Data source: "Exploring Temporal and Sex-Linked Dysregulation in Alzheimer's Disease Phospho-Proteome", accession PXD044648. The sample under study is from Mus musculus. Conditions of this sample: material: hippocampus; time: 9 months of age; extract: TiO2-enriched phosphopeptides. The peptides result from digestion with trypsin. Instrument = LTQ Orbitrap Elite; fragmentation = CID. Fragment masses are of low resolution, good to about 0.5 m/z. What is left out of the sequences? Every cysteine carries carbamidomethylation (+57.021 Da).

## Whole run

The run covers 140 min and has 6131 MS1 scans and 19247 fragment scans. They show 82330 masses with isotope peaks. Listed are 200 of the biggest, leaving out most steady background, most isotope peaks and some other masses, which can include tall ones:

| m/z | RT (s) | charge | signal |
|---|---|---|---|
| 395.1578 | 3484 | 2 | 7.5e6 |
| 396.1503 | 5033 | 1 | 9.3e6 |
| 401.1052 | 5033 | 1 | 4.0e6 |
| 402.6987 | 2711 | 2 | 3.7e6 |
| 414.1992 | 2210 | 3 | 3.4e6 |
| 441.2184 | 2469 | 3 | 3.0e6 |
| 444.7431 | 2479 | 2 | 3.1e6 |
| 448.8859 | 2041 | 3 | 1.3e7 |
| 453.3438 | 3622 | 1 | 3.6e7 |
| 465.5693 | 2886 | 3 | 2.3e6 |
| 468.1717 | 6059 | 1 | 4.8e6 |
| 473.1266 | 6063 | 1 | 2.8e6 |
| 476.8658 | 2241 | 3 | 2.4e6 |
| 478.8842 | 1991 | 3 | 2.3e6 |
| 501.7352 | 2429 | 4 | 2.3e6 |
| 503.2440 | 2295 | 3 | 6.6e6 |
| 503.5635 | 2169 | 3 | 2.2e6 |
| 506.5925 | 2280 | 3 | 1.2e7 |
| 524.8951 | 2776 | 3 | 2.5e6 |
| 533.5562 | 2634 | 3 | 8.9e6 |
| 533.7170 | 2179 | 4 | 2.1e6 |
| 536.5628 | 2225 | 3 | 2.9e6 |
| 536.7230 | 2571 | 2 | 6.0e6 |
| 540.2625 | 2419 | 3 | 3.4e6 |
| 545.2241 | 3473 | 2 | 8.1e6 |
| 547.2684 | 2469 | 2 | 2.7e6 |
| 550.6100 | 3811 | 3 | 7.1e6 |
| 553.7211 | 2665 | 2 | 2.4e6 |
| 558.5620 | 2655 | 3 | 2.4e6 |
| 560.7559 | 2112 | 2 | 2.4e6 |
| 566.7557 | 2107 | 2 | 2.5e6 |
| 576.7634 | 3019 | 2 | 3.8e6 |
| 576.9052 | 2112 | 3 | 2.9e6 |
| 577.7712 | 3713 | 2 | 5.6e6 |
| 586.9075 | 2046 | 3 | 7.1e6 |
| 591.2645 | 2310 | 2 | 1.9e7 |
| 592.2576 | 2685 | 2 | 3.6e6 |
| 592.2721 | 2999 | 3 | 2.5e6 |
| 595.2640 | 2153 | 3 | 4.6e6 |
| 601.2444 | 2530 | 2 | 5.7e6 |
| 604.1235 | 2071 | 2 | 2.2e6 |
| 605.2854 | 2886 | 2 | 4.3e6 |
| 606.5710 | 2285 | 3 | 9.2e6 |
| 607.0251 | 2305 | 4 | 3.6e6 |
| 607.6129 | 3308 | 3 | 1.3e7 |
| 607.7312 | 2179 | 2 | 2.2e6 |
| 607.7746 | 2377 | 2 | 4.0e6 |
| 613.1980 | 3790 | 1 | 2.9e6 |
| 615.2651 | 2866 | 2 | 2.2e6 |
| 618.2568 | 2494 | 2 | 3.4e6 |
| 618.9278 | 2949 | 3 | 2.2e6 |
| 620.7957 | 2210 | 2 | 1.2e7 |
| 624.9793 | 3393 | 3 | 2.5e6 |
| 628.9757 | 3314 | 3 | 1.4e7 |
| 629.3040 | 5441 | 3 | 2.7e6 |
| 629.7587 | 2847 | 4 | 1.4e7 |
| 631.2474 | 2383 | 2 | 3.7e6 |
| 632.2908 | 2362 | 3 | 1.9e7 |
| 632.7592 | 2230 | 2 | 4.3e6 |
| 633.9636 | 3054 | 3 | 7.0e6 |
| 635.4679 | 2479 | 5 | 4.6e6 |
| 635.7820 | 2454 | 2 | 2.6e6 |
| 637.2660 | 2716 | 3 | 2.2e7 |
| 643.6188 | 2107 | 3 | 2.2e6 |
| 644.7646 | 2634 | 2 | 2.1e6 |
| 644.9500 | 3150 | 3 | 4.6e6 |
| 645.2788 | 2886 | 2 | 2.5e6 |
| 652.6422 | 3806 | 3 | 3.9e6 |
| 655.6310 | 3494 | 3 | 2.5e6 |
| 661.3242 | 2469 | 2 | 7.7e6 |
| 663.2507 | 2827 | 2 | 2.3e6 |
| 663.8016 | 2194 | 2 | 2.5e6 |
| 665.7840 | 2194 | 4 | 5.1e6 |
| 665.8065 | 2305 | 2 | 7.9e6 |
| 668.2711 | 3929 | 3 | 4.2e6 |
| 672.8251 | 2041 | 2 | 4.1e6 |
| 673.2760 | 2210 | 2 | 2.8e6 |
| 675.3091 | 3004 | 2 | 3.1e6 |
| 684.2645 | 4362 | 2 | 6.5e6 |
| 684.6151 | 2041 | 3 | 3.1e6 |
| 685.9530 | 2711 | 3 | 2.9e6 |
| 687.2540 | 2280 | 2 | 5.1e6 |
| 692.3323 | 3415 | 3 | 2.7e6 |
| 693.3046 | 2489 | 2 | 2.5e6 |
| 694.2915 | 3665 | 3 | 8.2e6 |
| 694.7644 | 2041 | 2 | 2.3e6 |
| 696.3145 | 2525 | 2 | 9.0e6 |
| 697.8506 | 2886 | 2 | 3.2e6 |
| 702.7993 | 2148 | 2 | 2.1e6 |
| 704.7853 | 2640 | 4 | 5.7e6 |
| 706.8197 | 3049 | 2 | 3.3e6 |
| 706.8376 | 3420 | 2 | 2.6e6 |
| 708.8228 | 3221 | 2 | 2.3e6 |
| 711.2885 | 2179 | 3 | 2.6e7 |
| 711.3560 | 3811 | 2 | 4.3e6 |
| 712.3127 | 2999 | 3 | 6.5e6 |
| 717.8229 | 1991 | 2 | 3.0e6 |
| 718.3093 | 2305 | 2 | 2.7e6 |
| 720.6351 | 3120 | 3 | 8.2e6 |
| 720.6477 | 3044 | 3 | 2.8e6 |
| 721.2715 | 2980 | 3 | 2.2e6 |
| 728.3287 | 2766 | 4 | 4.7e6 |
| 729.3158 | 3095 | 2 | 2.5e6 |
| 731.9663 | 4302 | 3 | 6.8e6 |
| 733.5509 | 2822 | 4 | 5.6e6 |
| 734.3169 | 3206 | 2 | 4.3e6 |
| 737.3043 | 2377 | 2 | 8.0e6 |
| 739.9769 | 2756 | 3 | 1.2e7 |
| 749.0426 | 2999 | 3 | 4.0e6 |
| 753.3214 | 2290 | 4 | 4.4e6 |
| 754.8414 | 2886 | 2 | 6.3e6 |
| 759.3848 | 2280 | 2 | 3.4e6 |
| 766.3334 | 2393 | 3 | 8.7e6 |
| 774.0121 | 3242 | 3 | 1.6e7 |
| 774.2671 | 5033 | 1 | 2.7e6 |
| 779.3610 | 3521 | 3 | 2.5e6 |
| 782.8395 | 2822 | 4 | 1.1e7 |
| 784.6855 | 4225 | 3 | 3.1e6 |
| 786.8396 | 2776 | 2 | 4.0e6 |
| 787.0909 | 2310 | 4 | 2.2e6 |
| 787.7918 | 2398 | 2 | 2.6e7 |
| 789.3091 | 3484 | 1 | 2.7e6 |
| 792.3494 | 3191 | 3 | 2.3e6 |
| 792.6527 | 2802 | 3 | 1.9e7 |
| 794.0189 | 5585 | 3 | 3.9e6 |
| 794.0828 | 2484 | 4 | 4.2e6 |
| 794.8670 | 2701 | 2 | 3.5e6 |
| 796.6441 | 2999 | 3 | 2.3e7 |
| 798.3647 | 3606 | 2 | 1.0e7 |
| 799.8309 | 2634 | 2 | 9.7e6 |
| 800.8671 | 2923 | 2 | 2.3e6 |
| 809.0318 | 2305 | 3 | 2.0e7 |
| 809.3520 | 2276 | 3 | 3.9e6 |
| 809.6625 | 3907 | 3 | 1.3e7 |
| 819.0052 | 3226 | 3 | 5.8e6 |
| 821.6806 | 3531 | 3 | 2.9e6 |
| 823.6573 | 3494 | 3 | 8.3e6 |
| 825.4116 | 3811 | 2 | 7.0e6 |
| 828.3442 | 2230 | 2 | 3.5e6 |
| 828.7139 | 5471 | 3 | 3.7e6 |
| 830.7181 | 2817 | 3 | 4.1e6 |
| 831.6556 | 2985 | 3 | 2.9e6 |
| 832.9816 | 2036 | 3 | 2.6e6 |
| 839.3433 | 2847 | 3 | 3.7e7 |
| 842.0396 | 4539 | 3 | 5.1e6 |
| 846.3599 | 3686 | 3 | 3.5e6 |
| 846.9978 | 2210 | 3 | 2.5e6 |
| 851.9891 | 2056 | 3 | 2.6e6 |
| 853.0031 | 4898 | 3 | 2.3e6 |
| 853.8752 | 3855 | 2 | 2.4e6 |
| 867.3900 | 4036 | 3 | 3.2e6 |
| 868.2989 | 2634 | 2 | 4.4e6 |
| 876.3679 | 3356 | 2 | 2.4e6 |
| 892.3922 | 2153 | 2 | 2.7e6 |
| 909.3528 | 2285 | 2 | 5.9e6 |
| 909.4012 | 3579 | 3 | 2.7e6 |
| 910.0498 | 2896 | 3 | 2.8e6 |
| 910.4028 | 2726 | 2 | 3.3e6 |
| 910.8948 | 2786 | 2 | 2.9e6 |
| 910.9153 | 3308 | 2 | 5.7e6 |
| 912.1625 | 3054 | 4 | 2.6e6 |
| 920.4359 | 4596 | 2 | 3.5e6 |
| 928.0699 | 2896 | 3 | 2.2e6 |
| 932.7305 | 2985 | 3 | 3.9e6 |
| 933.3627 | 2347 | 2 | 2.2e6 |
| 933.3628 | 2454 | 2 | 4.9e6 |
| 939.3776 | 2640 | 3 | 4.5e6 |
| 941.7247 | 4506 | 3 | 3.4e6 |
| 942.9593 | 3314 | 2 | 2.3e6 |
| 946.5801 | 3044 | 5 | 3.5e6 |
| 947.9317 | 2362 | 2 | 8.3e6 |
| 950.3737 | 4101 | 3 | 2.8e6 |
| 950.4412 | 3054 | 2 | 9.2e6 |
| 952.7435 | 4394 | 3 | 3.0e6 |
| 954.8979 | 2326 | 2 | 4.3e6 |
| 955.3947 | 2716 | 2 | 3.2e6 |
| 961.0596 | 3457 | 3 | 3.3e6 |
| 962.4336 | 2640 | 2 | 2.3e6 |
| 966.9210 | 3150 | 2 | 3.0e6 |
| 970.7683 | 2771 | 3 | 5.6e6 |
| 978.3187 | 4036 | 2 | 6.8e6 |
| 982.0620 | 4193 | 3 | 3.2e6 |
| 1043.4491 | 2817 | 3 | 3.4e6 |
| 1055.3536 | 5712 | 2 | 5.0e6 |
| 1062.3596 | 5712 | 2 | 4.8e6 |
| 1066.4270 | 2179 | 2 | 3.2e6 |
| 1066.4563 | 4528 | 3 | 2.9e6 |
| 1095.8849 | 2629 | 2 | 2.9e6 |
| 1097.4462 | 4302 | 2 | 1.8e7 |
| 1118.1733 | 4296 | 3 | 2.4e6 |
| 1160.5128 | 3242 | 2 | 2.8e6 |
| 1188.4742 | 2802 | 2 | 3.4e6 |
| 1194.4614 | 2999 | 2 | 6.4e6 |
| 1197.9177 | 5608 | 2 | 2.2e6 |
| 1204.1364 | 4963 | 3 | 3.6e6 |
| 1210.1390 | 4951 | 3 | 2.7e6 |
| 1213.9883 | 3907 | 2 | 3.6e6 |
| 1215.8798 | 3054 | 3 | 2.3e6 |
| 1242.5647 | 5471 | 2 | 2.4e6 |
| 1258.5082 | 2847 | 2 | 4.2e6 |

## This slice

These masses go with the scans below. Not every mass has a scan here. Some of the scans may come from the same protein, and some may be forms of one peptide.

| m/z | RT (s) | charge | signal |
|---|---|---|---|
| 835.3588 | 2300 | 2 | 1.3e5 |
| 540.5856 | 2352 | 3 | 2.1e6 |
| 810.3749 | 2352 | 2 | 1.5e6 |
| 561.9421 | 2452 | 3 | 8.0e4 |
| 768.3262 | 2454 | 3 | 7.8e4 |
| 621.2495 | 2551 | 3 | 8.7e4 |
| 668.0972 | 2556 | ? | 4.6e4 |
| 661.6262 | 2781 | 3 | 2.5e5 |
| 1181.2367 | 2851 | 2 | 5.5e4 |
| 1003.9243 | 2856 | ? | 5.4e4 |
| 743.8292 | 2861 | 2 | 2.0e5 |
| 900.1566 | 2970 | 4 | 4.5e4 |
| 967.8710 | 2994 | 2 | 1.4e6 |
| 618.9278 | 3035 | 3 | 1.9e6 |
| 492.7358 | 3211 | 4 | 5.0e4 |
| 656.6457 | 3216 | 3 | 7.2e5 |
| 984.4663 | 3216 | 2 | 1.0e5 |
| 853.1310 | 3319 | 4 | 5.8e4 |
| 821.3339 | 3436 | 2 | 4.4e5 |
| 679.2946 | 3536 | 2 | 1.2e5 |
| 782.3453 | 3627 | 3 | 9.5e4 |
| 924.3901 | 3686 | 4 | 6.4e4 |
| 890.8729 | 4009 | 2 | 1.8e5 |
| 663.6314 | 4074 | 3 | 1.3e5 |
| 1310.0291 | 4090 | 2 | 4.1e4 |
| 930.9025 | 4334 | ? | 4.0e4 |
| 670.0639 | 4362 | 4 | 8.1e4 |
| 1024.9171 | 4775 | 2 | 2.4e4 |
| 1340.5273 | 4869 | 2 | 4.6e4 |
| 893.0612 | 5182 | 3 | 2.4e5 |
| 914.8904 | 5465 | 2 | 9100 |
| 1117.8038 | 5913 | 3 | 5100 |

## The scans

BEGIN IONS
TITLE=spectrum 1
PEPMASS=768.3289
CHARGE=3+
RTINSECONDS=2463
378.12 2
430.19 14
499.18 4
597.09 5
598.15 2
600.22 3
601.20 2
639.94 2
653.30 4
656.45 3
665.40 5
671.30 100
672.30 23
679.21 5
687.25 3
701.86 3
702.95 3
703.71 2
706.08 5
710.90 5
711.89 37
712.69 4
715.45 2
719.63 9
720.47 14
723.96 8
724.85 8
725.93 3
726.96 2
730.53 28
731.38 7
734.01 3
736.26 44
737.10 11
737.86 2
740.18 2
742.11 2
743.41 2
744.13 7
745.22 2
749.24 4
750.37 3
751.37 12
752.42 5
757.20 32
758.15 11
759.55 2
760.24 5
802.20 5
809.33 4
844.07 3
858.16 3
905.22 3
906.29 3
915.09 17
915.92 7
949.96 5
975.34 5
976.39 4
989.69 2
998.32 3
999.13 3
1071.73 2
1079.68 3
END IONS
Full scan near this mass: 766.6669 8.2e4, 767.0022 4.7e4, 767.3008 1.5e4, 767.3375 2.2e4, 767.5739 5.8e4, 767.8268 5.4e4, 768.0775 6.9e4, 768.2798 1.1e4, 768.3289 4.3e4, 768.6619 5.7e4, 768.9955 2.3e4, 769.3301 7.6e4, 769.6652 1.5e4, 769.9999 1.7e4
Suggested sequence: no confident match

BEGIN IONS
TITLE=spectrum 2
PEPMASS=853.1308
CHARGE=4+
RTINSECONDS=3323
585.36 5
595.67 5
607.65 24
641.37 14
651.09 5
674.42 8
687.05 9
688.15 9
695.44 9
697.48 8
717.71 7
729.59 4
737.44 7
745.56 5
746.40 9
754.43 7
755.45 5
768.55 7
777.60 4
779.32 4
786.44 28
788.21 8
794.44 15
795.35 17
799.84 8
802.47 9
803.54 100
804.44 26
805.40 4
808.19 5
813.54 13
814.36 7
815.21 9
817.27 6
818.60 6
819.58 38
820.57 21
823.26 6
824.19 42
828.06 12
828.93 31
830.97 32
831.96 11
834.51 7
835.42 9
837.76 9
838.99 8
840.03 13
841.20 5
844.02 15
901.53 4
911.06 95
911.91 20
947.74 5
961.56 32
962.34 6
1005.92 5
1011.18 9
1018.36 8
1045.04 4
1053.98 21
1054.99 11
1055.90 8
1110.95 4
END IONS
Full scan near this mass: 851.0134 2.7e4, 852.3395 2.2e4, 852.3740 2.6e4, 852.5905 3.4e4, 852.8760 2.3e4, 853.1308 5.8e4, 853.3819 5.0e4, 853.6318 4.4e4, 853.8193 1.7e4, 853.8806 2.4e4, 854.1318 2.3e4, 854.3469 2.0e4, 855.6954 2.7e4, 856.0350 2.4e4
Suggested sequence: LNENST[+79.9663]PEKT[+79.9663]DVTPSTTSPPSYDSVTKPEK
How sure: 30%
Not ruled out: LNENS[+79.9663]T[+79.9663]PEKTDVTPSTTSPPSYDSVTKPEK, 25%; LNENS[+79.9663]TPEKT[+79.9663]DVTPSTTSPPSYDSVTKPEK, 20%; LNENST[+79.9663]PEKTDVT[+79.9663]PSTTSPPSYDSVTKPEK, 5%
Too few site-determining ions to place the modification firmly.
Protein: Sodium channel protein type 2 subunit alpha (Scn2a, B1AWN6)
Marked peaks (top candidate): 911.06 (y17++) | 961.56 (y18++) | 828.93 (prec-H3PO4++++) | 844.02 (b14++) | 641.37 (b6-H3PO4 or y18+++) | 1011.18 (y19++) | 695.44 (b11++) | 746.40 (b13-H3PO4++) | 674.42 (y12++ or y19+++) | 585.36 (y5-NH3)

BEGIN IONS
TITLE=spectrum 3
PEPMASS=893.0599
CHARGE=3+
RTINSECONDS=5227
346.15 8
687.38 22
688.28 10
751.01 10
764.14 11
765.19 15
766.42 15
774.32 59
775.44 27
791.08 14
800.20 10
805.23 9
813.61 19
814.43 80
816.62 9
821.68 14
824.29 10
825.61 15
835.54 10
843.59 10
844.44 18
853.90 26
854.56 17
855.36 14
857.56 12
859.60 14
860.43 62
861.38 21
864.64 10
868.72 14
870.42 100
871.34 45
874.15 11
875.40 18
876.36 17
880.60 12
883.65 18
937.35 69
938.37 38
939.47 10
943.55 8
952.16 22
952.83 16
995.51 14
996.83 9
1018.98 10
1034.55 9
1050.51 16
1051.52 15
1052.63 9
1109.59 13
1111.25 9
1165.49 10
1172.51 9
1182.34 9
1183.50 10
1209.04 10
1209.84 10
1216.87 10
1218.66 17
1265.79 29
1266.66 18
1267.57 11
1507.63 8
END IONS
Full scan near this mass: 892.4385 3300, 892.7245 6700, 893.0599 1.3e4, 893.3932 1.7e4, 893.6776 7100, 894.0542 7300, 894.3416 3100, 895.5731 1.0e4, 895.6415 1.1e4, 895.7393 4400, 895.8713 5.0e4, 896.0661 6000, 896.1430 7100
Suggested sequence: LENEGS[+79.9663]DEDIETDVLYSPQMALK isolated at M+1
How sure: 80%
Not ruled out: LENEGSDEDIET[+79.9663]DVLYSPQMALK isolated at M+1, 10%
Too few site-determining ions to place the modification firmly.
Protein: Protein O-GlcNAcase (Oga, Q9EQQ9)
Marked peaks (top candidate): 870.42 (b15++) | 937.35 (y8) | 860.43 (prec-H3PO4+++) | 774.32 (y7) | 938.37 (y8 13C) | 1265.79 (b22++) | 775.44 (y7 13C) | 687.38 (y6) | 952.16 (b16++) | 813.61 (b14++) | 1050.51 (y9) | 995.51 (b17++) | 764.14 (b13++) | 688.28 (y6 13C) | 1182.34 (b10)

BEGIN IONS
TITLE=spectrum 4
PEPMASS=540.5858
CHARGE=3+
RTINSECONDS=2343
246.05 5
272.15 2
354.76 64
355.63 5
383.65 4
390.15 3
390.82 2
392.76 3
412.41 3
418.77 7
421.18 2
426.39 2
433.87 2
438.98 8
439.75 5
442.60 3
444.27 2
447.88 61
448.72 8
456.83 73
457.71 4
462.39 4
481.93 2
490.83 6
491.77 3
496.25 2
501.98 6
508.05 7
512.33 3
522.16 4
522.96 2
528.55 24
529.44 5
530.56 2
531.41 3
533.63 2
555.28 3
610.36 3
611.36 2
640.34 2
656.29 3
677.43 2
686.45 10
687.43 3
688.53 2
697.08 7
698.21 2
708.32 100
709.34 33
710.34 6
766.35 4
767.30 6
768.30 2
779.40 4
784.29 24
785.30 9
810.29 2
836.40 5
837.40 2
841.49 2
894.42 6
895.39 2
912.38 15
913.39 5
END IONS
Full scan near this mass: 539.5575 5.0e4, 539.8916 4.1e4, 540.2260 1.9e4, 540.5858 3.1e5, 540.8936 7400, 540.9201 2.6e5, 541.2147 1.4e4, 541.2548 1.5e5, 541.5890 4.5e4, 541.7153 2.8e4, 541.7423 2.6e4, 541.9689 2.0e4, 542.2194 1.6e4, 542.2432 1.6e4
Suggested sequence: KPGNNEGSGAPS[+79.9663]PLSK
How sure: 90%
Not ruled out: KPGNNEGSGAPSPLS[+79.9663]K, 5%
Too few site-determining ions to place the modification firmly.
Protein: Clathrin coat assembly protein AP180 (Snap91, Q61548)
Marked peaks (top candidate): 708.32 (y6) | 456.83 (b10++) | 354.76 (y6++) | 447.88 (b10-H2O++) | 709.34 (y6 13C) | 784.29 (b8) | 912.38 (b10) | 785.30 (b8 13C) | 418.77 (y8++) | 894.42 (b10-H2O) | 490.83 (y10++) | 836.40 (y8) | 913.39 (b10 13C) | 779.40 (y7) | 766.35 (b8-H2O) | 610.36 (y6-H3PO4) | 555.28 (y11++) | 841.49 (b9) | 421.18 (b9++) | 444.27 (y4) | 640.34 (b6) | 837.40 (y8 13C)

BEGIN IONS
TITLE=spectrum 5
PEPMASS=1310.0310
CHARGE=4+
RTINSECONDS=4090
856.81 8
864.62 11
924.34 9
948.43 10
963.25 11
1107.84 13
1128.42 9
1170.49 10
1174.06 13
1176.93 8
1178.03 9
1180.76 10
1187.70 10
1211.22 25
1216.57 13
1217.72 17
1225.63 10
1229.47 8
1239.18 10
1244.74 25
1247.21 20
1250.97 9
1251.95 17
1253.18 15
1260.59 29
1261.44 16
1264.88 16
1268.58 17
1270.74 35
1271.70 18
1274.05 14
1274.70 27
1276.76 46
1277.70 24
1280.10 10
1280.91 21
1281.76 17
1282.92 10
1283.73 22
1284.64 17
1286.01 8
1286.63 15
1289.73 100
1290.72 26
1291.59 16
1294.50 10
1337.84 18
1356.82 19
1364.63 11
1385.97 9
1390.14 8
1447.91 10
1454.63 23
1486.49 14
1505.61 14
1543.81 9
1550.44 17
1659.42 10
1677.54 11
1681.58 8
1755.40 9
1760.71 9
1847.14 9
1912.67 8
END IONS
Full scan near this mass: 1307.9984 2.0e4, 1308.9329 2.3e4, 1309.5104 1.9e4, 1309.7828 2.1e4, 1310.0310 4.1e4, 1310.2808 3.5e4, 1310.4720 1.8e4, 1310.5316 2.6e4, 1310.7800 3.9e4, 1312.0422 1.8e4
Suggested sequence: no peptide assigned

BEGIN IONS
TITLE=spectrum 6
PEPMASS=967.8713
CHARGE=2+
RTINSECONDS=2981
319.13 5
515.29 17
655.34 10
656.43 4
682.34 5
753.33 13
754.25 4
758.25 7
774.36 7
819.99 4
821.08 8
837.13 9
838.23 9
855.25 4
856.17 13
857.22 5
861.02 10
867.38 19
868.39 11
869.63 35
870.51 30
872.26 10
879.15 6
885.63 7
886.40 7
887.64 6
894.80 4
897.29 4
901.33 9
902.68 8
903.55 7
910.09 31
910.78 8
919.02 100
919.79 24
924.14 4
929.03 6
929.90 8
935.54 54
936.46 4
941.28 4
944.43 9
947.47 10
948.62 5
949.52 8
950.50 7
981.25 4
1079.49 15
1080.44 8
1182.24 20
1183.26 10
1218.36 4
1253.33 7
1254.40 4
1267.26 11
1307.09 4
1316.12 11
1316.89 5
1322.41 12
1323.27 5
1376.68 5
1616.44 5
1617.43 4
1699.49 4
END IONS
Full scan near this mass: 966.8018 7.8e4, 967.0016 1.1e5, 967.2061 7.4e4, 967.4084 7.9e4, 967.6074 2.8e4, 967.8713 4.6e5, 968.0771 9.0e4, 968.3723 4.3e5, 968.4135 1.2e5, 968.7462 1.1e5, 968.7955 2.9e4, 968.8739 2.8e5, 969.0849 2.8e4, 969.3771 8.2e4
Suggested sequence: SHS[+79.9663]S[+79.9663]PSLNPDAS[+79.9663]PVTAK
How sure: 45%
Not ruled out: S[+79.9663]HSS[+79.9663]PSLNPDAS[+79.9663]PVTAK, 35%; S[+79.9663]HS[+79.9663]SPSLNPDAS[+79.9663]PVTAK, 10%
Too few site-determining ions to place the modification firmly.
Protein: PH and SEC7 domain-containing protein 3 (Psd3, Q2PFD7)
Marked peaks (top candidate): 919.02 (prec-H3PO4++) | 1182.24 (b10) | 867.38 (y9-H3PO4) | 515.29 (y5) | 1079.49 (y10) | 856.17 (b7) | 753.33 (y7) | 1322.41 (b12-H3PO4) | 868.39 (y8) | 655.34 (y7-H3PO4) | 1183.26 (b10 13C) | 947.47 (y9-H2O) | 872.26 (b8-H3PO4) | 1080.44 (y10 13C) | 1253.33 (b11) | 758.25 (b7-H3PO4) | 1376.68 (y13) | 682.34 (y6) | 1323.27 (b12-H3PO4 13C) | 857.22 (b7 13C) | 948.62 (y9-H2O 13C) | 1616.44 (b14) | 319.13 (y3) | 656.43 (y7-H3PO4 13C) | 754.25 (y7 13C) | 1699.49 (b15-H2O) | 1617.43 (b14 13C) | 1254.40 (b11 13C) | 894.80 (b16++)

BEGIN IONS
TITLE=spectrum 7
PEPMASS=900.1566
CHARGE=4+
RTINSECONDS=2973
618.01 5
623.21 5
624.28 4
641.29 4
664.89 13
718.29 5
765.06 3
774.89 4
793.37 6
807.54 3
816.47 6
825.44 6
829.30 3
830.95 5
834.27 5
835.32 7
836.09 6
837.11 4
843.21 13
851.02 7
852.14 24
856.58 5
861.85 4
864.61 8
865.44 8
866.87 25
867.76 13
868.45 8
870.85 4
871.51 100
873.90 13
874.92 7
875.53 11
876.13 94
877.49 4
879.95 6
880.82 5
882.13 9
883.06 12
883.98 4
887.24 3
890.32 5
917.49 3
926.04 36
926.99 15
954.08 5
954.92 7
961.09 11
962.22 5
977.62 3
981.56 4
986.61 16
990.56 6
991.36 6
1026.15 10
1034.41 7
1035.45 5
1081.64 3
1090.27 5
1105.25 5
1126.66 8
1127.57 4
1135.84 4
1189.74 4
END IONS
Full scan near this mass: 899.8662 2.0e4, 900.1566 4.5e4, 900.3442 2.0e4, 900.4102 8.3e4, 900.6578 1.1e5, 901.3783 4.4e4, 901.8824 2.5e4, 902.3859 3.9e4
Suggested sequence: EELLRPQEKS[+79.9663]EQAEPPAAADTHEAGDQNEAEK
How sure: 99%
Protein: Na(+)/H(+) exchange regulatory cofactor NHE-RF1 (Nherf1, P70441)
Marked peaks: 876.13 (prec-H3PO4++++) | 926.04 (y18++) | 986.61 (y27+++) | 664.89 (y12++) | 873.90 (b15-H3PO4++ or b23-H2O+++) | 1026.15 (y20++) | 1126.66 (b20-H2O++) | 890.32 (y8) | 718.29 (y6) | 641.29 (b5)

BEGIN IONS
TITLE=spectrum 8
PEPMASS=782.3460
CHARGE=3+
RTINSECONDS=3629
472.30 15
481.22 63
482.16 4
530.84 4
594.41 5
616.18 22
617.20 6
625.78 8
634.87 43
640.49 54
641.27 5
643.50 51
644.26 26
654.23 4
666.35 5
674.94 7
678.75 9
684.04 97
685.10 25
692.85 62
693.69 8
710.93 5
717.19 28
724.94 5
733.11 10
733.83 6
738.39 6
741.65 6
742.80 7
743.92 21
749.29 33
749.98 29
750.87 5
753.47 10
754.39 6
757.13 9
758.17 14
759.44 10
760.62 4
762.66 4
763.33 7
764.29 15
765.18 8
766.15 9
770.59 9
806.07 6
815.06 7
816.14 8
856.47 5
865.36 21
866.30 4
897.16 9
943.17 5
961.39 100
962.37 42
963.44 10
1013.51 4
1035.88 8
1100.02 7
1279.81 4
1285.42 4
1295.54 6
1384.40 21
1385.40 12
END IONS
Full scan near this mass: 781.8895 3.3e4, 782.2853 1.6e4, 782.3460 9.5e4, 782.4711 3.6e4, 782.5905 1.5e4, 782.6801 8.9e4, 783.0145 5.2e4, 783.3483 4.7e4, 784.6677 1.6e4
Suggested sequence: RSSIS[+79.9663]GTEEEEVPFTPDEQK
How sure: 30%
Not ruled out: RSS[+79.9663]ISGTEEEEVPFTPDEQK, 25%; RS[+79.9663]SISGTEEEEVPFTPDEQK, 25%; RSSISGT[+79.9663]EEEEVPFTPDEQK, 5%
Too few site-determining ions to place the modification firmly.
Protein: Zinc finger protein 185 (Znf185, Q62394)
Marked peaks (top candidate): 961.39 (y8) | 481.22 (y8++) | 692.85 (b12++) | 643.50 (b11++ or b12-H3PO4++) | 962.37 (y8 13C) | 749.29 (prec-H3PO4+++) | 717.19 (y6) | 616.18 (y5) | 1384.40 (b12) | 865.36 (b15++) | 1385.40 (b12 13C) | 766.15 (b14-H3PO4++) | 1035.88 (b18++) | 816.14 (b15-H3PO4++) | 815.06 (b14++) | 1100.02 (b19++) | 617.20 (y5 13C) | 594.41 (b11-H3PO4++) | 1285.42 (b11) | 530.84 (y9++)

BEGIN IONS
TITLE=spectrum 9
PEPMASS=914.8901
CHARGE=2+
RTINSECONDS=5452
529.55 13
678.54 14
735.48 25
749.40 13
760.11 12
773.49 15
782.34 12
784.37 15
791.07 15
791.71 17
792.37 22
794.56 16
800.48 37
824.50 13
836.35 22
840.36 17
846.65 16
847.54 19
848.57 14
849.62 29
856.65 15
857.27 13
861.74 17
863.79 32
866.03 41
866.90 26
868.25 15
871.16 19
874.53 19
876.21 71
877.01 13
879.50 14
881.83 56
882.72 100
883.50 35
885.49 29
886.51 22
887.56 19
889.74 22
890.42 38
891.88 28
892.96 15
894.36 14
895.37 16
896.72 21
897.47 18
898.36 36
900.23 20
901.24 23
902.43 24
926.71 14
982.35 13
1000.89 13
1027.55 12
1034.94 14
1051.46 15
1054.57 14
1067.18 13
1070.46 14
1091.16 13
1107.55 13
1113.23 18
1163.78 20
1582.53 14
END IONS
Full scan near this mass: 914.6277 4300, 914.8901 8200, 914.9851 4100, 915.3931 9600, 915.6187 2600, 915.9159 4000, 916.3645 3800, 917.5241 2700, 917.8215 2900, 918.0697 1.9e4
Suggested sequence: QLTVES[+79.9663]DESGDDLLDI
How sure: 40%
Not ruled out: QLTVESDES[+79.9663]GDDLLDI, 30%; QLT[+79.9663]VESDESGDDLLDI, 20%
Too few site-determining ions to place the modification firmly.
Protein: Sodium leak channel NALCN (Nalcn, Q8BXR5)
Marked peaks (top candidate): 866.03 (prec-H3PO4++) | 836.35 (b7-NH3) | 847.54 (y8) | 1051.46 (b9-H2O) | 1582.53 (b14) | 982.35 (b8)

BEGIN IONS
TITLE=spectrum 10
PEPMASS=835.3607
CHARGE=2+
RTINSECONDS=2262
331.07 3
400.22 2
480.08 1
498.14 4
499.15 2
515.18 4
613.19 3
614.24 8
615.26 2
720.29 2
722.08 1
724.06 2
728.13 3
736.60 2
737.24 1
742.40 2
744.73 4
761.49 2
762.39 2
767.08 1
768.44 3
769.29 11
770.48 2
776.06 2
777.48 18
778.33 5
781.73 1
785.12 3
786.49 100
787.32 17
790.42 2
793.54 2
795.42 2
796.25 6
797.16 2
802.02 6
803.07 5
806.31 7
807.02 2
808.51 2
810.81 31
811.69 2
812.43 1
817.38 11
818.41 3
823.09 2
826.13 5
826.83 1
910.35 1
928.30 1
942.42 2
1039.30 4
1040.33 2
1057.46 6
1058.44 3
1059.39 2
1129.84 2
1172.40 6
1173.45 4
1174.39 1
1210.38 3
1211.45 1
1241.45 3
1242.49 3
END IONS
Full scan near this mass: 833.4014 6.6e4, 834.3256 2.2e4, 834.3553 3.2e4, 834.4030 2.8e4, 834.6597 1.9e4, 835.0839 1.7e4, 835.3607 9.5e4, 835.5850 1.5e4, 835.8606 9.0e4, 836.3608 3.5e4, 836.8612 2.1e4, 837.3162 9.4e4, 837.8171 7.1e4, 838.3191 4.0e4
Suggested sequence: no peptide assigned

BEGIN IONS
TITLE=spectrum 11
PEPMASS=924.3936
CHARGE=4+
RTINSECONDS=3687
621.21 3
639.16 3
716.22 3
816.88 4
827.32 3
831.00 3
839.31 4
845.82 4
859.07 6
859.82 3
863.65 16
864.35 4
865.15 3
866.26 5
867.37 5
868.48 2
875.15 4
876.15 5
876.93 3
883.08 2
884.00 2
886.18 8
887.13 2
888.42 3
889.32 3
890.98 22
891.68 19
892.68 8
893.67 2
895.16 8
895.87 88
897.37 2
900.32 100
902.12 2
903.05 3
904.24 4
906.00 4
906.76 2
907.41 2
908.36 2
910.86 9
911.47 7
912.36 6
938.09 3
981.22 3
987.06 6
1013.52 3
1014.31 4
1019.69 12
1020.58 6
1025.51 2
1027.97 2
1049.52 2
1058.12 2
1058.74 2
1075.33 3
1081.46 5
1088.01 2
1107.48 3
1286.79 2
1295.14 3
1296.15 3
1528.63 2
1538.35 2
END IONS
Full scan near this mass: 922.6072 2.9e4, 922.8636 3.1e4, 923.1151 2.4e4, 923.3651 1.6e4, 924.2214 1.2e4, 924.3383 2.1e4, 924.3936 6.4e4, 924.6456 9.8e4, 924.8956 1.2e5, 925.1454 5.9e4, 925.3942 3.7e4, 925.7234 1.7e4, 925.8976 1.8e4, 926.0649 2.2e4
Suggested sequence: EDAHADPEIQPMKEDDGTFGEYS[+79.9663]DAEDHKPLK
How sure: 45%
Not ruled out: EDAHADPEIQPMKEDDGT[+79.9663]FGEYSDAEDHKPLK, 40%
Too few site-determining ions to place the modification firmly.
Protein: Neuronal cell adhesion molecule (Nrcam, Q810U4)
Marked peaks (top candidate): 900.32 (prec-H3PO4++++) | 863.65 (y22+++) | 1019.69 (y26+++) | 888.42 (y16-H3PO4++) | 1295.14 (y22++) | 639.16 (b6)

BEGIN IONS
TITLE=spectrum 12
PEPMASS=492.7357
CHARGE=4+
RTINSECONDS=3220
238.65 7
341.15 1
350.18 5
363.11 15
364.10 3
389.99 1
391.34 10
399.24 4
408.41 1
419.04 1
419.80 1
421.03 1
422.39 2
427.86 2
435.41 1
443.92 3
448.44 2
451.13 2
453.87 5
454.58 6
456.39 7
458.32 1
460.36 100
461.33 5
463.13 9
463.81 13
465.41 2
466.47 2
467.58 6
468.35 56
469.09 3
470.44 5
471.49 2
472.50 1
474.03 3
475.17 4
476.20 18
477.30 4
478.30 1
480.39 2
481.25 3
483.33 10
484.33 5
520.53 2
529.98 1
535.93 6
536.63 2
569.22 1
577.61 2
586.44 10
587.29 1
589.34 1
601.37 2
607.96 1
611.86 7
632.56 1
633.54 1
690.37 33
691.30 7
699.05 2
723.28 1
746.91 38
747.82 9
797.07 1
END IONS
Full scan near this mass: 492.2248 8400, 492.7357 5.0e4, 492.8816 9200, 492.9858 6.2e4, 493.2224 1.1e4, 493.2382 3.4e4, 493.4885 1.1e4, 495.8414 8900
Suggested sequence: GKEDEGT[+79.9663]PIKEDIITDK
How sure: 99%
Protein: Sodium channel protein type 2 subunit alpha (Scn2a, B1AWN6)
Marked peaks: 468.35 (prec-H3PO4++++) | 746.91 (b13++) | 690.37 (b12++) | 476.20 (y4) | 363.11 (y3) | 391.34 (y10+++) | 586.44 (y10++) | 350.18 (b7-H3PO4++) | 477.30 (y4 13C) | 364.10 (y3 13C)

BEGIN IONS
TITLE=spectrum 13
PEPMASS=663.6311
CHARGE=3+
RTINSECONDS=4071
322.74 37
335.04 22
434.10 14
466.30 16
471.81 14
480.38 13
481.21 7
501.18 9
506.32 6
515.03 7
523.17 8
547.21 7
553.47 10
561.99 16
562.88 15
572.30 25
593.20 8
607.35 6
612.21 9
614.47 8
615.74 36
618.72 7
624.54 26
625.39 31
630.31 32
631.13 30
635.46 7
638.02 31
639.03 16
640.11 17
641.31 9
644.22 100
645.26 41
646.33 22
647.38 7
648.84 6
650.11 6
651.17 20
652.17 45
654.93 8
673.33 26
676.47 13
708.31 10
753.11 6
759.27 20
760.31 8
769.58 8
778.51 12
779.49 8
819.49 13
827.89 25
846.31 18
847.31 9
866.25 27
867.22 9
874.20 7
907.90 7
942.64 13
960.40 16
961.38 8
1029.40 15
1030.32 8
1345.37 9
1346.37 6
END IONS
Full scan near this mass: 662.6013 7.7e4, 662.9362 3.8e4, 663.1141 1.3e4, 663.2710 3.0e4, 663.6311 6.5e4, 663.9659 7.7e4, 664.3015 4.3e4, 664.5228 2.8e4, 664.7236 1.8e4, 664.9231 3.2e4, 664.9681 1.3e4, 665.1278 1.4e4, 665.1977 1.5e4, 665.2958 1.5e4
Suggested sequence: NKS[+79.9663]EVDLYNSDPLVCR
How sure: 99%
Protein: Monoglyceride lipase (Mgll, O35678)
Marked peaks: 644.22 (y5) | 645.26 (y5 13C) | 322.74 (y5++) | 615.74 (b10++) | 638.02 (b5) | 866.25 (b7) | 673.33 (b11++) | 827.89 (b14++) | 572.30 (b9++) | 335.04 (y2) | 759.27 (y6) | 846.31 (y7) | 639.03 (b5 13C) | 960.40 (y8) | 466.30 (b8-H3PO4++) | 1029.40 (b8) | 471.81 (y8-H2O++) | 434.10 (y3) | 676.47 (y11++) | 778.51 (b13++) | 847.31 (y7 13C) | 1345.37 (b11) | 867.22 (b7 13C) | 961.38 (y8 13C) | 760.31 (y6 13C) | 1030.32 (b8 13C) | 593.20 (y15-H3PO4+++) | 523.17 (b9-H3PO4++) | 515.03 (b8++) | 618.72 (y10++) | 907.90 (b15++) | 547.21 (y4) | 1346.37 (b11 13C) | 753.11 (b6) | 506.32 (b8-H2O++)

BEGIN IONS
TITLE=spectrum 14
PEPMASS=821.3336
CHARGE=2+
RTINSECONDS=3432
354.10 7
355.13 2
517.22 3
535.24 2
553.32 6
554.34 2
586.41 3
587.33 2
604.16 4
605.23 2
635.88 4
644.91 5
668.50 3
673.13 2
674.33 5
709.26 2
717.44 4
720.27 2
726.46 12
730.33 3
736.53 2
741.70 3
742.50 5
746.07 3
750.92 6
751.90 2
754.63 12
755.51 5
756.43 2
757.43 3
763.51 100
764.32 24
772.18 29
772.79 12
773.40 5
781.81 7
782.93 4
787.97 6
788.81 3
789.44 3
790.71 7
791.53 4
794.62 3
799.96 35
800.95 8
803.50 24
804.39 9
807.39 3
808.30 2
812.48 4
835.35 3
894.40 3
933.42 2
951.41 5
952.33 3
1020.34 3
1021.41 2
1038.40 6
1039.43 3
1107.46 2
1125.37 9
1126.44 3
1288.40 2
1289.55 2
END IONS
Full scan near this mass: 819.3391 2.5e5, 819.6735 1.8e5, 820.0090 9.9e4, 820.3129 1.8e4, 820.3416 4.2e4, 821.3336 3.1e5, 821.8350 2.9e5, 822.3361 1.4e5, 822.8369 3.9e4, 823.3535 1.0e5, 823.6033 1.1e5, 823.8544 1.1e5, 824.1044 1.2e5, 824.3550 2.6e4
Suggested sequence: none found

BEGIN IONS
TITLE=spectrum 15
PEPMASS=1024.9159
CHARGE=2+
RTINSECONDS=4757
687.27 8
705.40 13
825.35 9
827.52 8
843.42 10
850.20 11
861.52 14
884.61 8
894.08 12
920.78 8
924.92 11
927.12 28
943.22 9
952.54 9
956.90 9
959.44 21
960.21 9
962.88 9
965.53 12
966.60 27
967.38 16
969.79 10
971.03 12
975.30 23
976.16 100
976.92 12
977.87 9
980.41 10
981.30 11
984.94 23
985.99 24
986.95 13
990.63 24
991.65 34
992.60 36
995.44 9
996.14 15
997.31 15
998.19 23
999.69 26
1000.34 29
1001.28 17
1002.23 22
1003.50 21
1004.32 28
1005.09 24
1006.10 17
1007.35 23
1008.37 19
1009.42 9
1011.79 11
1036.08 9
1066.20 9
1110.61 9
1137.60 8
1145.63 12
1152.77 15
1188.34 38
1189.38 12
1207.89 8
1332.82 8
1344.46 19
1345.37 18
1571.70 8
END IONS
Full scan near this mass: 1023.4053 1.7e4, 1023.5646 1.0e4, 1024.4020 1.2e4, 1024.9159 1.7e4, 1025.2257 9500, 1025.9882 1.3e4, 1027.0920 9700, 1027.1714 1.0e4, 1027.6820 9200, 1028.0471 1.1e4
Suggested sequence: DFSGAGGIGVFSES[+79.9663]SSVAS[+79.9663]K
How sure: 15%
Not ruled out: DFSGAGGIGVFSES[+79.9663]SS[+79.9663]VASK, 15%; DFSGAGGIGVFSESSS[+79.9663]VAS[+79.9663]K, 10%; DFSGAGGIGVFSESS[+79.9663]SVAS[+79.9663]K, 10%
Too few site-determining ions to place the modification firmly.
Protein: Sodium channel protein type 2 subunit alpha (Scn2a, B1AWN6), if the peptide is right
Marked peaks (top candidate): 976.16 (prec-H3PO4++) | 1188.34 (y10) | 1344.46 (y12) | 1345.37 (y12 13C) | 861.52 (b10) | 705.40 (b8) | 894.08 (y18++) | 843.42 (b10-H2O) | 943.22 (y9-H3PO4) | 825.35 (y7) | 1571.70 (y15) | 884.61 (y18-H2O++) | 687.27 (b8-H2O)

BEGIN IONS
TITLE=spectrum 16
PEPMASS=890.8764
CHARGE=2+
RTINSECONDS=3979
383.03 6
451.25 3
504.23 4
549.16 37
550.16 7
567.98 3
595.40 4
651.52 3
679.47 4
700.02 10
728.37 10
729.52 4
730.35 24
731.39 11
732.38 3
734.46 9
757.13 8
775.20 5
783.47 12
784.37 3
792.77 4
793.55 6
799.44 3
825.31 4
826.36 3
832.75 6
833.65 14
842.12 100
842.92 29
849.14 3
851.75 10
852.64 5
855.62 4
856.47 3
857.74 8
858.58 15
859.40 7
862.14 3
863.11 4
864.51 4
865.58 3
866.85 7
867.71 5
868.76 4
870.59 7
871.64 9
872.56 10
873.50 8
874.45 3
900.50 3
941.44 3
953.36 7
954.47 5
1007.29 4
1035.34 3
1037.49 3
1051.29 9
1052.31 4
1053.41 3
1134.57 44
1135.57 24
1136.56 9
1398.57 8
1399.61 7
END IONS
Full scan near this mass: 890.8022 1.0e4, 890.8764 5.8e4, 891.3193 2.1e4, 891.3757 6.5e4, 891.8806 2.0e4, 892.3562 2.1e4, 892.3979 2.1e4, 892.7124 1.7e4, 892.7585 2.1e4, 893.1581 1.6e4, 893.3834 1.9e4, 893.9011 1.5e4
Suggested sequence: SQS[+79.9663]PS[+79.9663]PPPLPEDLEK
How sure: 95%
Protein: Apoptotic chromatin condensation inducer in the nucleus (Acin1, Q9JIX8)
Marked peaks: 842.12 (prec-H3PO4++) | 1134.57 (y10) | 549.16 (b5-H3PO4) | 1135.57 (y10 13C) | 730.35 (y6) | 783.47 (y13++) | 731.39 (y6 13C) | 700.02 (y12++) | 1051.29 (b9) | 734.46 (y13-H3PO4++) | 1398.57 (y12) | 550.16 (b5-H3PO4 13C) | 953.36 (b9-H3PO4) | 1399.61 (y12 13C) | 383.03 (b3) | 954.47 (b9-H3PO4 13C) | 825.31 (y7-H2O) | 504.23 (y4) | 1052.31 (b9 13C) | 1037.49 (y9) | 567.98 (y10++)

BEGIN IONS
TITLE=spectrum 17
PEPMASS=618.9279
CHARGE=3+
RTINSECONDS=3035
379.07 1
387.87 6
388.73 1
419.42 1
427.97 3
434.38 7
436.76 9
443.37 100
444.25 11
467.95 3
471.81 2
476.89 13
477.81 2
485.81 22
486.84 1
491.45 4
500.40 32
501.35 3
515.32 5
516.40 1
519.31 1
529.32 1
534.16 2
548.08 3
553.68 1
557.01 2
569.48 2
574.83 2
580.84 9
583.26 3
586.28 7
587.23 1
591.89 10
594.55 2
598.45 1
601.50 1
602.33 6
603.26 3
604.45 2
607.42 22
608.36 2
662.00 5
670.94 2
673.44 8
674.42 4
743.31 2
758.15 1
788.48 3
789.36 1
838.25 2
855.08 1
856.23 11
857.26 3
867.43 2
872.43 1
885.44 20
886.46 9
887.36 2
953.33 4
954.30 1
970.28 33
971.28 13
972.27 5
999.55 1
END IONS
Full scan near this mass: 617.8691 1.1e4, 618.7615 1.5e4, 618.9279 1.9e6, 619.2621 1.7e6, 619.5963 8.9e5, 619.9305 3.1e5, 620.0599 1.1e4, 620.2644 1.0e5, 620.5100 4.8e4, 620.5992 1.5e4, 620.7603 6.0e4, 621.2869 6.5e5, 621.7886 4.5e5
Suggested sequence: S[+79.9663]HSS[+79.9663]PSLNPDASPVTAK
How sure: 45%
Not ruled out: SHS[+79.9663]S[+79.9663]PSLNPDASPVTAK, 25%; S[+79.9663]HS[+79.9663]SPSLNPDASPVTAK, 15%; SHSS[+79.9663]PS[+79.9663]LNPDASPVTAK, 5%
Too few site-determining ions to place the modification firmly.
Protein: PH and SEC7 domain-containing protein 3 (Psd3, Q2PFD7)
Marked peaks (top candidate): 443.37 (y9++) | 970.28 (b8) | 500.40 (y10++) | 485.81 (b8++) | 885.44 (y9) | 971.28 (b8 13C) | 476.89 (b8-H2O++) | 856.23 (b7) | 886.46 (y9 13C) | 436.76 (b8-H3PO4++) | 673.44 (y7) | 602.33 (y6) | 515.32 (y5) | 674.42 (y7 13C) | 857.26 (b7 13C) | 788.48 (y8) | 838.25 (b7-H2O) | 534.16 (b9++) | 867.43 (y9-H2O) | 789.36 (y8 13C) | 516.40 (y5 13C)

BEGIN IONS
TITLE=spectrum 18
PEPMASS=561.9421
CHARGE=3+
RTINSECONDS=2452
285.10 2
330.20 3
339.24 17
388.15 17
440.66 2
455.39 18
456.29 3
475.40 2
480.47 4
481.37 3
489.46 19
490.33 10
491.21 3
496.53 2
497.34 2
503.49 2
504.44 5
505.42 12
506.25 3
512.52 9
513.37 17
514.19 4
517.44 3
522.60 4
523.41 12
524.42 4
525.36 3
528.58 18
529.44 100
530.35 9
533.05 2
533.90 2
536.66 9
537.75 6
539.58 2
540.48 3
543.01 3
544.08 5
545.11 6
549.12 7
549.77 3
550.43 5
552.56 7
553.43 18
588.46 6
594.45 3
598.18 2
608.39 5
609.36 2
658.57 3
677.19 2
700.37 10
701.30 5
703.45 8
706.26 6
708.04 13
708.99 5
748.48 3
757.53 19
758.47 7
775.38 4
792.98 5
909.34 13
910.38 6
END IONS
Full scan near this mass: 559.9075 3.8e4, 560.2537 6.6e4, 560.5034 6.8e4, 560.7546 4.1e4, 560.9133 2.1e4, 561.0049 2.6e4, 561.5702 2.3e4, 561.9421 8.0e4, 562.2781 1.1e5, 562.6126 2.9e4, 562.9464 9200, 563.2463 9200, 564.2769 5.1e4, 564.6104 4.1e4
Suggested sequence: RKPS[+79.9663]PEPEGEVGPPK
How sure: 35%
Protein: Interferon regulatory factor 2-binding protein 2 (Irf2bp2, E9Q1P8), if the peptide is right
Marked peaks: 529.44 (prec-H3PO4+++) | 455.39 (y9++) | 339.24 (b6-H3PO4++) | 388.15 (b6++ or b7-H3PO4++) | 513.37 (b14+++) | 909.34 (y9) | 700.37 (y13++) | 549.12 (b4) | 910.38 (y9 13C) | 775.38 (b6) | 497.34 (y5) | 285.10 (b2)

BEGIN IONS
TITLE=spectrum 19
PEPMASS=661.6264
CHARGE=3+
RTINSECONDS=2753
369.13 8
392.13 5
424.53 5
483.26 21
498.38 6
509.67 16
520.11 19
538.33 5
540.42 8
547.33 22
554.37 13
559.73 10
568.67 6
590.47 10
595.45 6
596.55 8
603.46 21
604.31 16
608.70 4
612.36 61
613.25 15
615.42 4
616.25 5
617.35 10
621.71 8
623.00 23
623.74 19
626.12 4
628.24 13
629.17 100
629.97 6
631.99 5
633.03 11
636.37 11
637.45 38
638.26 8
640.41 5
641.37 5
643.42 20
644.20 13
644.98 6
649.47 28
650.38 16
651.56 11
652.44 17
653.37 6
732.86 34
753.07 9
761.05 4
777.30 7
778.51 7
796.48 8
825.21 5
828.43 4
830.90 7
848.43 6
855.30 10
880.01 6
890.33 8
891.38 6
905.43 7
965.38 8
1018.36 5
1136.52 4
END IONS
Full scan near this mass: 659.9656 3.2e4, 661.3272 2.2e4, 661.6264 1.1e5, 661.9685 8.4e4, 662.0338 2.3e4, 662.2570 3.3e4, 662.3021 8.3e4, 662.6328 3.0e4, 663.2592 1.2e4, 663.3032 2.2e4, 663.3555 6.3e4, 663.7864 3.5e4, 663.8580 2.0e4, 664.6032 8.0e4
Suggested sequence: KSHSS[+79.9663]PSLNPDAS[+79.9663]PVTAK
How sure: 35%
Not ruled out: KS[+79.9663]HSSPSLNPDAS[+79.9663]PVTAK, 20%; KSHS[+79.9663]SPSLNPDAS[+79.9663]PVTAK, 15%; KSHSSPS[+79.9663]LNPDAS[+79.9663]PVTAK, 5%
Too few site-determining ions to place the modification firmly.
Protein: PH and SEC7 domain-containing protein 3 (Psd3, Q2PFD7), if the peptide is right
Marked peaks (top candidate): 629.17 (prec-H3PO4+++) | 483.26 (y9++) | 509.67 (b9++ or b10-H3PO4++) | 965.38 (y9) | 540.42 (y10++) | 498.38 (y5-NH3) | 1018.36 (b9)

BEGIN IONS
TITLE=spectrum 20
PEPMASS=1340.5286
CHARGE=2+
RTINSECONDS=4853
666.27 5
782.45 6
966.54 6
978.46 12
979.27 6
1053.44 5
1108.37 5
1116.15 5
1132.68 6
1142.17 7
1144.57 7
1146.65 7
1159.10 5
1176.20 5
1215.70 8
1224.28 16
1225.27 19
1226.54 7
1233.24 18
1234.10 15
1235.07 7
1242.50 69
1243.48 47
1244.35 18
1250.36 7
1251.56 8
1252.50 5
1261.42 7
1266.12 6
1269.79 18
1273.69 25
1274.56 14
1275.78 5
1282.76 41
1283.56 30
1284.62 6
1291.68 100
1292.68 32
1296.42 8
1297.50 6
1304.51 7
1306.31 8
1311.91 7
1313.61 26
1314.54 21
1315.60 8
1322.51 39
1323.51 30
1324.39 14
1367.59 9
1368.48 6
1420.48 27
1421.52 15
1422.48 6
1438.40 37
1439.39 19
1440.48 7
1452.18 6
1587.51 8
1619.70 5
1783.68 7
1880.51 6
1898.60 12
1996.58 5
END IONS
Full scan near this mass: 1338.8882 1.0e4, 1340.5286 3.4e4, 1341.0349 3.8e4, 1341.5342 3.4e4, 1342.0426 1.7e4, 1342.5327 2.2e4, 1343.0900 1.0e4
Suggested sequence: EKEPAEGNES[+79.9663]SEAPS[+79.9663]PVNAMNSFV
How sure: 70%
Not ruled out: EKEPAEGNESS[+79.9663]EAPS[+79.9663]PVNAMNSFV, 20%
Too few site-determining ions to place the modification firmly.
Protein: Neuronal cell adhesion molecule (Nrcam, Q810U4)
Marked peaks (top candidate): 1291.68 (prec-H3PO4++) | 1242.50 (y11) | 1243.48 (y11 13C) | 1438.40 (b13) | 1420.48 (b13-H2O) | 1313.61 (y12) | 1314.54 (y12 13C) | 1439.39 (b13 13C) | 1233.24 (b23-H3PO4++) | 978.46 (y9) | 1898.60 (b17 or y18-H3PO4) | 1367.59 (b12) | 1215.70 (y12-H3PO4) | 1296.42 (y12-NH3) | 1144.57 (y11-H3PO4) | 1368.48 (b12 13C) | 1297.50 (y12-NH3 13C) | 979.27 (y9 13C) | 782.45 (y7) | 966.54 (b9-H2O) | 1996.58 (y18) | 666.27 (b6-H2O) | 1116.15 (b21-H3PO4++) | 1053.44 (b10-H3PO4)

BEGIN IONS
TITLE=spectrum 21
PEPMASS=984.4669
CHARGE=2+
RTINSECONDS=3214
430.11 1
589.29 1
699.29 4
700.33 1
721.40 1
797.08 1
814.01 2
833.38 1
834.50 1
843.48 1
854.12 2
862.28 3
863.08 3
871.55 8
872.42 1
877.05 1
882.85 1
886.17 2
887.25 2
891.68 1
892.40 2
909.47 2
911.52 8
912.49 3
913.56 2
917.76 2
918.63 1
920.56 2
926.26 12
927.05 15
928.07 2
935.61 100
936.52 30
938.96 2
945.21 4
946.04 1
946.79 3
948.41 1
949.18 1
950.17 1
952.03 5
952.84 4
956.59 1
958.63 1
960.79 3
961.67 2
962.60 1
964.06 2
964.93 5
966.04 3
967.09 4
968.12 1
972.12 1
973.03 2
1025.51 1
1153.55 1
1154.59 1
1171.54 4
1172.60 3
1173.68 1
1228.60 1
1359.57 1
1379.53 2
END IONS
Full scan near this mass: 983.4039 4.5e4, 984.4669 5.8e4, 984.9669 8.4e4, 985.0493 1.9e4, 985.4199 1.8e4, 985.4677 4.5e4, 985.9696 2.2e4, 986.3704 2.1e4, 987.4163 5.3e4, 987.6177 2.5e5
Suggested sequence: GKEDEGT[+79.9663]PIKEDIITDK
How sure: 98%
Protein: Sodium channel protein type 2 subunit alpha (Scn2a, B1AWN6)
Marked peaks: 935.61 (prec-H3PO4++) | 911.52 (b16++) | 1171.54 (y10) | 699.29 (b7-H3PO4) | 1172.60 (y10 13C) | 909.47 (b9-H3PO4) | 700.33 (b7-H3PO4 13C)

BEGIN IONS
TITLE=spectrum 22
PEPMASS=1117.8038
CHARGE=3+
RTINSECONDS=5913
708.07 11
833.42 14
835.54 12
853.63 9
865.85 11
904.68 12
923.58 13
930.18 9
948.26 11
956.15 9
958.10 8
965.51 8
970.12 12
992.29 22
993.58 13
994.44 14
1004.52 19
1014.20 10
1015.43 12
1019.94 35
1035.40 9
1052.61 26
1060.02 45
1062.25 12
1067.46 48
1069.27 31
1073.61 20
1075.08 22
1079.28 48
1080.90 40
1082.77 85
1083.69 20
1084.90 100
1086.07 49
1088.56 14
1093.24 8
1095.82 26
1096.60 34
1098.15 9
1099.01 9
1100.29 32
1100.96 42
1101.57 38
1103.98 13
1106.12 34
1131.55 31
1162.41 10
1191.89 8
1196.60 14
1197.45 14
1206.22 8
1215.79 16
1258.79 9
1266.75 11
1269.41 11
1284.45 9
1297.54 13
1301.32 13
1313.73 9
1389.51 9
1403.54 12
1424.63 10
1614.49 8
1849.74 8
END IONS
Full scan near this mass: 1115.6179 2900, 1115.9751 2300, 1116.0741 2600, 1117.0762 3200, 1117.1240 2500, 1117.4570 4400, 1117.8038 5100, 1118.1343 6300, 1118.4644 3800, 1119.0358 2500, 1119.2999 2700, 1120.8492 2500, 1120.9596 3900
Suggested sequence: none found

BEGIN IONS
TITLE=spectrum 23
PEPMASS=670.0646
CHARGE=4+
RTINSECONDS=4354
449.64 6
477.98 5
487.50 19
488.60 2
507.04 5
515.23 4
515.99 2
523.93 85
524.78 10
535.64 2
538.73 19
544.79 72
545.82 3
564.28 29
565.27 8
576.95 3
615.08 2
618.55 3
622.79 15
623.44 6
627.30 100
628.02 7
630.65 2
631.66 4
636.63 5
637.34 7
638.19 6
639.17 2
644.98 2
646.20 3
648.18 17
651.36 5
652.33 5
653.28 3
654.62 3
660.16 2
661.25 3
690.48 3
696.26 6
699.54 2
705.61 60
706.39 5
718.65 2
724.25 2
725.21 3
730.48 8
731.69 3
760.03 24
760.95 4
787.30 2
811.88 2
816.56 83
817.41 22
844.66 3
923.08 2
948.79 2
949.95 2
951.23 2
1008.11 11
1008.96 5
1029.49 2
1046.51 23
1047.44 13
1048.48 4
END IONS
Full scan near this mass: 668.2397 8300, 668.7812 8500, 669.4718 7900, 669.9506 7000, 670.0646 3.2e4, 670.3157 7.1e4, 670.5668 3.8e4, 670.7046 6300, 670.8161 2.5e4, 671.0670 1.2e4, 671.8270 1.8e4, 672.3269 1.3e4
Suggested sequence: LAFRSGALDLDSCS[+79.9663]RDGALLGCSR
How sure: 20%
Not ruled out: LAFRSGALDLDS[+79.9663]CSRDGALLGCSR, 15%
Too few site-determining ions to place the modification firmly.
Protein: Myogenesis-regulating glycosidase (Myorg, Q69ZQ1), if the peptide is right
Marked peaks (top candidate): 816.56 (b8 or b15-H3PO4++) | 544.79 (b15-H3PO4+++) | 705.61 (y6) | 760.03 (y13++) | 1046.51 (y20-H3PO4++)

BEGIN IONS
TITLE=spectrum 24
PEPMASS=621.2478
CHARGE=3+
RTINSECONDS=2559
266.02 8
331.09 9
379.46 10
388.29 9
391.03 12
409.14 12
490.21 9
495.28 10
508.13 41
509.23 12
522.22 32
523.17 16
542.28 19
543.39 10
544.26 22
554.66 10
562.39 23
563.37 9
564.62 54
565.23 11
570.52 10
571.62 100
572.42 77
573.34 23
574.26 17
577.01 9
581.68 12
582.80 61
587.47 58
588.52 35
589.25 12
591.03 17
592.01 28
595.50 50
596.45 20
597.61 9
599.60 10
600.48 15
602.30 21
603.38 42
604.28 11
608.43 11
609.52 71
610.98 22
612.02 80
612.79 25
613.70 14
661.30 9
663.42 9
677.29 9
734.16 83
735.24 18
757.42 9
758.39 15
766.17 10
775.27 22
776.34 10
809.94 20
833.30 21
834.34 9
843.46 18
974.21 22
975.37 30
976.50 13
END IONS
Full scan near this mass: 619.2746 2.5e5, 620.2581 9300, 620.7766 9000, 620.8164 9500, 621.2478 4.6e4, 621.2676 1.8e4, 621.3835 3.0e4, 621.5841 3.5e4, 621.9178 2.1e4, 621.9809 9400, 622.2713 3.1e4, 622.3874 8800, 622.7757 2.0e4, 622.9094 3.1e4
Suggested sequence: SASS[+79.9663]DTSEELNSQDSPK
How sure: 30%
Not ruled out: SAS[+79.9663]SDTSEELNSQDSPK, 25%; S[+79.9663]ASSDTSEELNSQDSPK, 20%; SASSDT[+79.9663]SEELNSQDSPK, 5%
Too few site-determining ions to place the modification firmly.
Protein: Na(+)/H(+) exchange regulatory cofactor NHE-RF1 (Nherf1, P70441)
Marked peaks (top candidate): 544.26 (b10++) | 775.27 (y7) | 974.21 (b9) | 495.28 (b10-H3PO4++) | 776.34 (y7 13C) | 757.42 (b14-H2O++ or y7-H2O) | 331.09 (y3) | 661.30 (y6)

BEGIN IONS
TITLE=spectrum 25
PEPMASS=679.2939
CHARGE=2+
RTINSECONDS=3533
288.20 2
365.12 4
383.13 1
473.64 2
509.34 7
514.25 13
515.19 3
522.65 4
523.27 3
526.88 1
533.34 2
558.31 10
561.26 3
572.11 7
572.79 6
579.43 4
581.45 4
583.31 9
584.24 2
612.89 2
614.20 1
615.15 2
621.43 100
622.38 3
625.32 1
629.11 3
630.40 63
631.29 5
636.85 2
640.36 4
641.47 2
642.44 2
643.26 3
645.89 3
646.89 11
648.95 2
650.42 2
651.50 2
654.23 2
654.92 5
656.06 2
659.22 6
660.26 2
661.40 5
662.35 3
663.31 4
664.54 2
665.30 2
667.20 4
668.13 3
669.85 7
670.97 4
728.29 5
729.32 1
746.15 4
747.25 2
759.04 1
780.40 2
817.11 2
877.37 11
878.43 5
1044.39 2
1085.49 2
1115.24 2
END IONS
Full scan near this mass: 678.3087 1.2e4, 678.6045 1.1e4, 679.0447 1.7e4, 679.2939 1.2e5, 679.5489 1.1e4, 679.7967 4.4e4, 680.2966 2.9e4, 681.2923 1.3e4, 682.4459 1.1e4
Suggested sequence: ELAS[+79.9663]PVS[+79.9663]PELR
How sure: 99%
Protein: E3 ubiquitin-protein ligase UBR4 (Ubr4, A2AN08)
Marked peaks: 630.40 (prec-H3PO4++) | 514.25 (y4) | 877.37 (y7) | 558.31 (y9++) | 583.31 (y5-H3PO4) | 509.34 (y9-H3PO4++) | 659.22 (b6-H2O) | 878.43 (y7 13C) | 579.43 (b6-H3PO4) | 663.31 (y5-H2O) | 746.15 (b7-H3PO4) | 515.19 (y4 13C) | 288.20 (y2) | 660.26 (b6-H2O 13C) | 584.24 (y5-H3PO4 13C) | 1044.39 (y8) | 747.25 (b7-H3PO4 13C) | 1085.49 (b10-H3PO4) | 383.13 (b4-H3PO4)

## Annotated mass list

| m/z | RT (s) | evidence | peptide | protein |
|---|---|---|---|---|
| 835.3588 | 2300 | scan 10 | not assigned | - |
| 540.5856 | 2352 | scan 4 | KPGNNEGSGAPS[+79.9663]PLSK (site uncertain) | Snap91 |
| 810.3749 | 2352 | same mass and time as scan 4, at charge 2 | KPGNNEGSGAPS[+79.9663]PLSK (site uncertain) | Snap91 |
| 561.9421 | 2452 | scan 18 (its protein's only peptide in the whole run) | RKPS[+79.9663]PEPEGEVGPPK (only a guess) | Irf2bp2, if the peptide is right (rests on one peptide) |
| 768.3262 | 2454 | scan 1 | not assigned | - |
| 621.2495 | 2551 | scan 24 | SASS[+79.9663]DTSEELNSQDSPK (site uncertain) | Nherf1 |
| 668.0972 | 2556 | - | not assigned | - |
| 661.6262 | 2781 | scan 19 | KSHSS[+79.9663]PSLNPDAS[+79.9663]PVTAK (only a guess) | Psd3, if the peptide is right |
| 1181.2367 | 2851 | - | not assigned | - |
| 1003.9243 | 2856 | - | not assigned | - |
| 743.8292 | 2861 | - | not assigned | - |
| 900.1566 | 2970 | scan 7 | EELLRPQEKS[+79.9663]EQAEPPAAADTHEAGDQNEAEK | Nherf1 |
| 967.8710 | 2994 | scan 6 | SHS[+79.9663]S[+79.9663]PSLNPDAS[+79.9663]PVTAK (site uncertain) | Psd3 |
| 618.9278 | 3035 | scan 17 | S[+79.9663]HSS[+79.9663]PSLNPDASPVTAK (site uncertain) | Psd3 |
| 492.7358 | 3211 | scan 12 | GKEDEGT[+79.9663]PIKEDIITDK | Scn2a |
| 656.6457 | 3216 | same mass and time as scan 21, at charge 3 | GKEDEGT[+79.9663]PIKEDIITDK | Scn2a |
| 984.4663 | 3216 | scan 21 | GKEDEGT[+79.9663]PIKEDIITDK | Scn2a |
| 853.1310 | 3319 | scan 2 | LNENST[+79.9663]PEKT[+79.9663]DVTPSTTSPPSYDSVTKPEK (site uncertain) | Scn2a |
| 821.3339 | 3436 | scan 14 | not assigned | - |
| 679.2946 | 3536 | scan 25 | ELAS[+79.9663]PVS[+79.9663]PELR | Ubr4 |
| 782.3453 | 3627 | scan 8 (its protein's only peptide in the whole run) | RSSIS[+79.9663]GTEEEEVPFTPDEQK (site uncertain) | Znf185 (rests on one peptide) |
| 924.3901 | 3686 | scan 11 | EDAHADPEIQPMKEDDGTFGEYS[+79.9663]DAEDHKPLK (site uncertain) | Nrcam |
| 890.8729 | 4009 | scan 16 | SQS[+79.9663]PS[+79.9663]PPPLPEDLEK | Acin1 |
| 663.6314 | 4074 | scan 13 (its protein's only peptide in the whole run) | NKS[+79.9663]EVDLYNSDPLVCR | Mgll (rests on one peptide) |
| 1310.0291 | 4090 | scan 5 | not assigned | - |
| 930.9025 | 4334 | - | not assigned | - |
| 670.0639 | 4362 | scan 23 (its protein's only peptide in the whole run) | LAFRSGALDLDSCS[+79.9663]RDGALLGCSR (only a guess) | Myorg, if the peptide is right (rests on one peptide) |
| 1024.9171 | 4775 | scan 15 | DFSGAGGIGVFSES[+79.9663]SSVAS[+79.9663]K (only a guess) | Scn2a, if the peptide is right |
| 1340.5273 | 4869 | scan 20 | EKEPAEGNES[+79.9663]SEAPS[+79.9663]PVNAMNSFV (site uncertain) | Nrcam |
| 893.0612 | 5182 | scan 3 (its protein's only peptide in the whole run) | LENEGS[+79.9663]DEDIETDVLYSPQMALK isolated at M+1 (site uncertain) | Oga (rests on one peptide) |
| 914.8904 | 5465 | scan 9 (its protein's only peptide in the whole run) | QLTVES[+79.9663]DESGDDLLDI (site uncertain) | Nalcn (rests on one peptide) |
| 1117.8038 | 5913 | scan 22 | not assigned | - |

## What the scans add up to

- Scans 2, 12 and 21: 2 peptides of Sodium channel protein type 2 subunit alpha (Scn2a, B1AWN6). These scans cover residues 1938-1984 of its 2006 residues. Scan 15 may belong here too.
- Scans 7 and 24: 2 peptides of Na(+)/H(+) exchange regulatory cofactor NHE-RF1 (Nherf1, P70441). These scans cover residues 108-139 and 283-299 of its 355 residues.
- Scans 11 and 20: 2 peptides of Neuronal cell adhesion molecule (Nrcam, Q810U4). These scans cover residues 1156-1187 and 1233-1256 of its 1256 residues.